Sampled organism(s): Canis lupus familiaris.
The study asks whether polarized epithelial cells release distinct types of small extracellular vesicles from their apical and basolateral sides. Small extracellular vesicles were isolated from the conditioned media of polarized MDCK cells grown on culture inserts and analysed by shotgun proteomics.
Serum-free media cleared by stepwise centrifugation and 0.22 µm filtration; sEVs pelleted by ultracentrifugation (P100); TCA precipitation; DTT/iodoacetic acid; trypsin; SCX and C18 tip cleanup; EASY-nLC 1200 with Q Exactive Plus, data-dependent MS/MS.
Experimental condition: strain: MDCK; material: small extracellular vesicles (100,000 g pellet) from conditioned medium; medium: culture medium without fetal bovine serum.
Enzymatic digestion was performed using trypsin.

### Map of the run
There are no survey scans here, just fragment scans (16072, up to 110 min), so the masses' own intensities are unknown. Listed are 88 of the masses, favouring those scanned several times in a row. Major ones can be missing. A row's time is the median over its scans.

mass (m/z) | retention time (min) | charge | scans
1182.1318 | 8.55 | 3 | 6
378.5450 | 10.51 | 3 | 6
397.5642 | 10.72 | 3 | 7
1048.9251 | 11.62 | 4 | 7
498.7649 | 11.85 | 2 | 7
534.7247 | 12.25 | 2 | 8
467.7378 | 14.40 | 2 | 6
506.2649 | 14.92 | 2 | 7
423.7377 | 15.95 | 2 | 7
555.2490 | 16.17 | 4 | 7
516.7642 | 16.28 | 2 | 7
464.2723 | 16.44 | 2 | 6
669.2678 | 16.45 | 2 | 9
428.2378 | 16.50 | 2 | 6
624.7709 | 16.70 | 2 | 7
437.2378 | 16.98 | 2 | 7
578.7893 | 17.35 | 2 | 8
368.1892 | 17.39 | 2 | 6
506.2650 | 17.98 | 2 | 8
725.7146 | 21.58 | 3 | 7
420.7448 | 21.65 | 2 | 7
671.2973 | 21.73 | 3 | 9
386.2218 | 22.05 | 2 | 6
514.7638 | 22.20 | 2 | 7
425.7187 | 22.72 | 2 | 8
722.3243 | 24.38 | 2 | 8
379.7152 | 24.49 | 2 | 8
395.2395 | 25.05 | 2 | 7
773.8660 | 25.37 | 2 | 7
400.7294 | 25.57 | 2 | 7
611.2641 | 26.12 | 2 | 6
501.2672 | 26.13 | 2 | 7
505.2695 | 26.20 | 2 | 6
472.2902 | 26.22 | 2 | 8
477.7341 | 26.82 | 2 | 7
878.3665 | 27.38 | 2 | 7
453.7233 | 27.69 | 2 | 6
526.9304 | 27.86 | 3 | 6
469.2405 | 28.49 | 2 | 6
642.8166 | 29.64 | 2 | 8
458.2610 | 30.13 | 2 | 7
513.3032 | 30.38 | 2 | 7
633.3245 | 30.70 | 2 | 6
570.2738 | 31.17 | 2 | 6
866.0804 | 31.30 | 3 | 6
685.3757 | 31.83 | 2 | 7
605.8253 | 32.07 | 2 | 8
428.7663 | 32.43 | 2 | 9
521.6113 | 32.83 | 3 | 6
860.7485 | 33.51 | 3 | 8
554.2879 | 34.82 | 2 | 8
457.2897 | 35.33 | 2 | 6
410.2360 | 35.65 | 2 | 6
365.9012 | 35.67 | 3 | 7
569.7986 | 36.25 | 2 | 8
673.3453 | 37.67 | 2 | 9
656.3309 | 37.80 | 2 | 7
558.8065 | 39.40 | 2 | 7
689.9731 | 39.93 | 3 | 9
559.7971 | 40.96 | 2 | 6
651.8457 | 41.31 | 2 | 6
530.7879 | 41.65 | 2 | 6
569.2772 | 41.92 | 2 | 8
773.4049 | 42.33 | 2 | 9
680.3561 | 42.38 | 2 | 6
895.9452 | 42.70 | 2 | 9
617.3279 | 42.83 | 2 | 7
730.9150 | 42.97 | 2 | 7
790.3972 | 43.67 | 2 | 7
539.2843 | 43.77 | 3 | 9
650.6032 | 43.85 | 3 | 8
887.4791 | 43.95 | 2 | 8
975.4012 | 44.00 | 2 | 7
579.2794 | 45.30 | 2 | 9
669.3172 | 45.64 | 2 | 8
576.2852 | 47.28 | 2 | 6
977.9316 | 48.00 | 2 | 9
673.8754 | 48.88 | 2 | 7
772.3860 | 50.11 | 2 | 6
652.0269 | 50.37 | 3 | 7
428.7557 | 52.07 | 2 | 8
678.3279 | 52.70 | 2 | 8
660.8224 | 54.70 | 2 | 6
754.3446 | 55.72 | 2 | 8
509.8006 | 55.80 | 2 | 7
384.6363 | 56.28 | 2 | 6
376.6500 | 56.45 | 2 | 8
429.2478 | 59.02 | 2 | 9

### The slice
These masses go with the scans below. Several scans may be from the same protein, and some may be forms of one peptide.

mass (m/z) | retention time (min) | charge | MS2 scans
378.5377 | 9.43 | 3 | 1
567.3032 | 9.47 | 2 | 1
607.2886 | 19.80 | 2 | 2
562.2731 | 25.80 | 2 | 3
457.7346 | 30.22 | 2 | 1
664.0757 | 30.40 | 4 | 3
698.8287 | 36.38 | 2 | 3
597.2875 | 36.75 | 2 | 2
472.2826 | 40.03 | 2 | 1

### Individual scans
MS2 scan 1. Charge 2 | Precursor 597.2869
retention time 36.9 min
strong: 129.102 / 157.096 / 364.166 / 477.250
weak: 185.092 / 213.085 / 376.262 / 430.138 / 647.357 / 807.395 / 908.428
Candidates, best first:
  GVETC(cam)GILC(cam)GK, probability 99%
Source protein: STAM-binding protein (STAMBP, A0A8C0SUA9)
Peak assignments: a2 129.102 | b2 157.096 | y3 364.166 | y4 477.250 | y6 647.357 | y7 807.395 | y8 908.428

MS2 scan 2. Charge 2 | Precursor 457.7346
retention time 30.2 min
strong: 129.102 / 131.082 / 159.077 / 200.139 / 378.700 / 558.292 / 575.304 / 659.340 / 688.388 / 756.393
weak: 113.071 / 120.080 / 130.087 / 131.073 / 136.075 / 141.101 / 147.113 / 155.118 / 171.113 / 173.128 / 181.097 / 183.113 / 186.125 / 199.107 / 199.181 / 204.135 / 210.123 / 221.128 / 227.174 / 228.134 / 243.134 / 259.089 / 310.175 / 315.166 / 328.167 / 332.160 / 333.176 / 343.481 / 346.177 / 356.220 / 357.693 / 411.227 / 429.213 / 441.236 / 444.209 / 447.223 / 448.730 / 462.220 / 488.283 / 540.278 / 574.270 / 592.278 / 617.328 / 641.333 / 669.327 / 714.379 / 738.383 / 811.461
Candidates, best first:
  GTPTFTYK, probability 99%
Source protein: Syntaxin-binding protein 2 (STXBP2, Q28288)
Peak assignments: imm F 120.080 | y1-H2O 129.102 | y1-NH3 130.087 | a2 131.082 | imm Y 136.075 | y1 147.113 | b2 159.077 | int(TP-CO) 171.113 | int(TP-H2O) 181.097 | int(TP) 199.107 | a3 228.134 | y2 310.175 | int(PTF-H2O) 328.167 | int(PTF) 346.177 | y6(2+) 378.700 | y3 411.227 | int(TPTF) 447.223 | precursor-H2O(2+) 448.730 | y4-H2O 540.278 | y4 558.292 | y5-H2O 641.333 | y5 659.340 | y6-H2O 738.383 | y6 756.393
Another precursor seems to contribute: NIILEEGK/2 at m/z 458.26, with y2 204.135 | y3 333.176 | y4 462.220 | y5 575.304 | y6 688.388

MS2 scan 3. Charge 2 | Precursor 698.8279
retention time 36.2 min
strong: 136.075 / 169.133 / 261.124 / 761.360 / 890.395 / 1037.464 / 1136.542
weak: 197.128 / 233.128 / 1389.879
Candidates, best first:
  YPVFEGQETGNR, probability 90%
Source protein: Glycine--tRNA ligase (GARS1, A0A8C0MSY5)
Peak assignments: imm Y 136.075 | int(PV-CO) 169.133 | int(PV) 197.128 | a2 233.128 | b2 261.124 | y7 761.360 | y8 890.395 | y9 1037.464 | y10 1136.542

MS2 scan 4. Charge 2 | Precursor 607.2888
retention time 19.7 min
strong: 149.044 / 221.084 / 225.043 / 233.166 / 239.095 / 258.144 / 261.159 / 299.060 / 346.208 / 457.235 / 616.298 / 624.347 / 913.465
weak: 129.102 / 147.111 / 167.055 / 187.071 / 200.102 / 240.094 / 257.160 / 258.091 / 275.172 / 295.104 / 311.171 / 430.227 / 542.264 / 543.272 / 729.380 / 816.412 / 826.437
Candidates, best first:
  ADNPSLGEGPEK, probability 99%
Source protein: Syntaxin-binding protein 2 (STXBP2, Q28288)
Peak assignments: y1-H2O 129.102 | y1 147.111 | b2 187.071 | y2-H2O 258.144 | y4 430.227 | y9(2+) 457.235 | y6 616.298 | y7 729.380 | y8 816.412 | y9 913.465

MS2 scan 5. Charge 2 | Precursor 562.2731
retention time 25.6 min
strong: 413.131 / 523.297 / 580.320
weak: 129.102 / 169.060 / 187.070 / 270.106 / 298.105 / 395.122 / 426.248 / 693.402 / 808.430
Candidates, best first:
  EGEDLGPPGPR, probability 99%
Source protein: Riboflavin transporter (A0A8C0Z2K0)
Peak assignments: b2-H2O 169.060 | b2 187.070 | b3-H2O 298.105 | b4-H2O 413.131 | y4 426.248 | y5 523.297 | y6 580.320 | y7 693.402 | y8 808.430

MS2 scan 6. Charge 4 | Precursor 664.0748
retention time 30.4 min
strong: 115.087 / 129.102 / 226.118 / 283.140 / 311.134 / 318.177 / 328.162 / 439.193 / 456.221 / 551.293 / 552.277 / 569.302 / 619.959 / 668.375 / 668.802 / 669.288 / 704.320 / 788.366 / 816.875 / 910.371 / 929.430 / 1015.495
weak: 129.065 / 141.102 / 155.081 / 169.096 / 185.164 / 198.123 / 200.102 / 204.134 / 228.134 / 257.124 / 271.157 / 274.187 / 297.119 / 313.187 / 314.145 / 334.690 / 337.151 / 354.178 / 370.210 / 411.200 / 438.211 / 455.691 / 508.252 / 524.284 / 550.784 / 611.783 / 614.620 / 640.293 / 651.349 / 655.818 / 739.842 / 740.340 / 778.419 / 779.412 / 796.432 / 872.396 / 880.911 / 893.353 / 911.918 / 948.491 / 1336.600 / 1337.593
Candidates, best first:
  QAQQIVQPQGPAAGGPSKPGC(cam)YDNGK, probability 99%
Source protein: Fibronectin (FN1, A0A8C0T611)
Peak assignments: int(AG) 129.065 | y1-H2O 129.102 | int(PA-CO) 141.102 | int(GP) 155.081 | int(PA) 169.096 | int(QP-CO) 198.123 | b2 200.102 | y2 204.134 | int(QP) 226.118 | int(VQ) 228.134 | int(QQ) 257.124 | int(PQG) 283.140 | b3-NH3 311.134 | int(PSK) 313.187 | y3 318.177 | b3 328.162 | int(QPQ) 354.178 | int(QQI) 370.210 | int(QPQG) 411.200 | b4-H2O 438.211 | b4-NH3 439.193 | y8(2+) 455.691 | b4 456.221 | b5-H2O 551.293 | b5-NH3 552.277 | b5 569.302 | y11(2+) 611.783 | y19(3+) 619.959 | y12(2+) 640.293 | b6-NH3 651.349 | b6 668.375 | y13(2+) 668.802 | y14(2+) 704.320 | y15(2+) 739.842 | y15(2+) M+1 740.340 | b7-H2O 778.419 | b7-NH3 779.412 | y16(2+) 788.366 | b7 796.432 | y17(2+) 816.875 | y18-NH3(2+) 872.396 | y18(2+) 880.911 | y8-NH3 893.353 | y8 910.371 | y19(2+) 929.430 | y13 1336.600

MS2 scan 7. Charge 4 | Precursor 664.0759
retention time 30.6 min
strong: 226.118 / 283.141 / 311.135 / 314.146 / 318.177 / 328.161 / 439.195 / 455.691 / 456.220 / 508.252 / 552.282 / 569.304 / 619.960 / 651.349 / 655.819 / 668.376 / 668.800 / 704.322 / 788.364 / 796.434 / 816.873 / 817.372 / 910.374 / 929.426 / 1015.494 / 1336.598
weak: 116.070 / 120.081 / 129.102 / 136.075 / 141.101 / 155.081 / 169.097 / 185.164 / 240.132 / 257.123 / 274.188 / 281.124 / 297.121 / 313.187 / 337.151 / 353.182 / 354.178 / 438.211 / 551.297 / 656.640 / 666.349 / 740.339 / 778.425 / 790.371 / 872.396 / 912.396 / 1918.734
Same precursor as scan 6 and at about the same time. The peaks in common include scan 6's y8(2+), y13, y13(2+), y14(2+), y16(2+), y17(2+), y19(2+) and y19(3+).
Candidates, best first:
  QAQQIVQPQGPAAGGPSKPGC(cam)YDNGK, probability 90%
Source protein: Fibronectin (FN1, A0A8C0T611)
Peak assignments: y1-H2O 129.102 | imm Y 136.075 | int(PA-CO) 141.101 | int(GP) 155.081 | int(PA) 169.097 | int(QP) 226.118 | int(PAA) 240.132 | int(QQ) 257.123 | int(PQG) 283.141 | b3-NH3 311.135 | int(PSK) 313.187 | y3 318.177 | b3 328.161 | int(QPQ) 354.178 | b4-H2O 438.211 | b4-NH3 439.195 | y8(2+) 455.691 | b4 456.220 | b5-H2O 551.297 | b5-NH3 552.282 | b5 569.304 | y19(3+) 619.960 | b6-NH3 651.349 | b6 668.376 | y13(2+) 668.800 | y14(2+) 704.322 | b7-H2O 778.425 | y16(2+) 788.364 | b7 796.434 | y17(2+) 816.873 | y17(2+) M+1 817.372 | y18-NH3(2+) 872.396 | y8 910.374 | y19(2+) 929.426 | y13 1336.598

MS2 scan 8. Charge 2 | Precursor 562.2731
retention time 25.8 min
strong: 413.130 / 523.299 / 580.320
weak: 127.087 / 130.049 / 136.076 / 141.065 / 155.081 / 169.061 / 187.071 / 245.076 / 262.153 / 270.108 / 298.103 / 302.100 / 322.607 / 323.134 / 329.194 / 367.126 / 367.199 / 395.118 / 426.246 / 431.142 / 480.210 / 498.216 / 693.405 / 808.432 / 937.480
The same precursor as scan 5 and at about the same time. Recurring here: scan 5's b2, y4, y5, y6, y7 and y8.
Candidates, best first:
  EGEDLGPPGPR, probability 99%
Source protein: Riboflavin transporter (A0A8C0Z2K0)
Peak assignments: int(GP-CO) 127.087 | int(GP) 155.081 | b2-H2O 169.061 | b2 187.071 | int(ED) 245.076 | y5(2+) 262.153 | b3-H2O 298.103 | int(GED) 302.100 | y3 329.194 | b4-H2O 413.130 | y4 426.246 | b4 431.142 | y5 523.299 | y6 580.320 | y7 693.405 | y8 808.432 | y9 937.480

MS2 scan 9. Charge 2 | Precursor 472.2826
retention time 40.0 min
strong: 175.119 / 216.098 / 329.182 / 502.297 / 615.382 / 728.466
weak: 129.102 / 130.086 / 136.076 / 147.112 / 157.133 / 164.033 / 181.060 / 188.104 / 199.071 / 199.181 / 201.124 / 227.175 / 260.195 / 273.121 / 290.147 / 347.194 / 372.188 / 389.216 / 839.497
Candidates, best first:
  SQLLIVDR, probability 99%
Source protein: Syntaxin-binding protein 2 (STXBP2, Q28288)
Peak assignments: y1 175.119 | a2 188.104 | b2-NH3 199.071 | int(LL-CO) 199.181 | b2 216.098 | int(LL) 227.175 | y2-NH3 273.121 | y2 290.147 | b3 329.182 | y3-NH3 372.188 | y3 389.216 | y4 502.297 | y5 615.382 | y6 728.466 | y7-NH3 839.497

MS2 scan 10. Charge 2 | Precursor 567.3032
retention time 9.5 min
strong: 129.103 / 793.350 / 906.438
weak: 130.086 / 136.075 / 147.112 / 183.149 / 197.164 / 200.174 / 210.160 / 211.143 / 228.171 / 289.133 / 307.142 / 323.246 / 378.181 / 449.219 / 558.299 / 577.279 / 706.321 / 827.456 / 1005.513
Candidates, best first:
  KVLSEGAAAC(cam)K, probability 99%
Source protein: Gamma-interferon-inducible lysosomal thiol reductase (IFI30, A0A8C0S129)
Peak assignments: y1-H2O 129.103 | y1-NH3 130.086 | y1 147.112 | a2 200.174 | b2-H2O 210.160 | b2-NH3 211.143 | b2 228.171 | y2-H2O 289.133 | y2 307.142 | b3-H2O 323.246 | y3 378.181 | y4 449.219 | precursor-H2O(2+) 558.299 | y6 577.279 | y7 706.321 | y8 793.350 | b9 827.456 | y9 906.438 | y10 1005.513

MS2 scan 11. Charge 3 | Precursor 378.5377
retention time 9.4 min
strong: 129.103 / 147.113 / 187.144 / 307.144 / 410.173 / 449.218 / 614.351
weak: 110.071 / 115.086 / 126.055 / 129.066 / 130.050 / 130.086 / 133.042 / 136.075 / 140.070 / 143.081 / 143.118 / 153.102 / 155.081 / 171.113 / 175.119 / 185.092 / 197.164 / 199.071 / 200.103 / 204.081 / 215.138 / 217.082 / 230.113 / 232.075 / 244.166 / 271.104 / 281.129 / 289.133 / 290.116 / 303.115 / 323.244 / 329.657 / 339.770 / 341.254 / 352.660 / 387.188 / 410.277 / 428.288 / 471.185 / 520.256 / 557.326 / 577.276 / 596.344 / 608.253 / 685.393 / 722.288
The same neutral mass as scan 10, at another charge and at about the same time. The peaks in common include that scan's y1, y2, y4 and y6.
Candidates, best first:
  KVLSEGAAAC(cam)K, probability 99%
Source protein: Gamma-interferon-inducible lysosomal thiol reductase (IFI30, A0A8C0S129)
Peak assignments: int(AA-CO) 115.086 | int(GA) 129.066 | y1-H2O 129.103 | y1-NH3 130.086 | imm C(cam) 133.042 | int(AA) 143.081 | y1 147.113 | int(SE-H2O) 199.071 | int(GAA) 200.103 | int(AC(cam)-CO) 204.081 | int(SE) 217.082 | int(AC(cam)) 232.075 | y2-H2O 289.133 | y2-NH3 290.116 | int(AAC(cam)) 303.115 | y2 307.144 | b3-H2O 323.244 | b3 341.254 | int(LSEG) 387.188 | b4-H2O 410.277 | b4 428.288 | y4 449.218 | y5 520.256 | b5 557.326 | y6 577.276 | b6-H2O 596.344 | b6 614.351 | b7 685.393

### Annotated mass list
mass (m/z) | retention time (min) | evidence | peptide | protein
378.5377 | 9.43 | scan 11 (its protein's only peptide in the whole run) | KVLSEGAAAC(cam)K | IFI30 (rests on one peptide)
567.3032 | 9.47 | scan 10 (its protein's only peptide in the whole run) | KVLSEGAAAC(cam)K | IFI30 (rests on one peptide)
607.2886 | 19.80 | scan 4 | ADNPSLGEGPEK | STXBP2
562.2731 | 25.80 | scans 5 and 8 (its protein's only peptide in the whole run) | EGEDLGPPGPR | Riboflavin transporter (A0A8C0Z2K0) (rests on one peptide)
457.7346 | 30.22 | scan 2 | GTPTFTYK | STXBP2
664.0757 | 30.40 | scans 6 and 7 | QAQQIVQPQGPAAGGPSKPGC(cam)YDNGK | FN1
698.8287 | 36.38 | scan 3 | YPVFEGQETGNR | GARS1
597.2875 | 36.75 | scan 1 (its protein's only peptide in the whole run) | GVETC(cam)GILC(cam)GK | STAMBP (rests on one peptide)
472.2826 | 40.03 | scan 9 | SQLLIVDR | STXBP2

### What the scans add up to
- Scans 2, 4 and 9: 3 peptides of Syntaxin-binding protein 2 (STXBP2, Q28288). These scans cover residues 93-100, 214-225 and 228-235 of its 593 residues.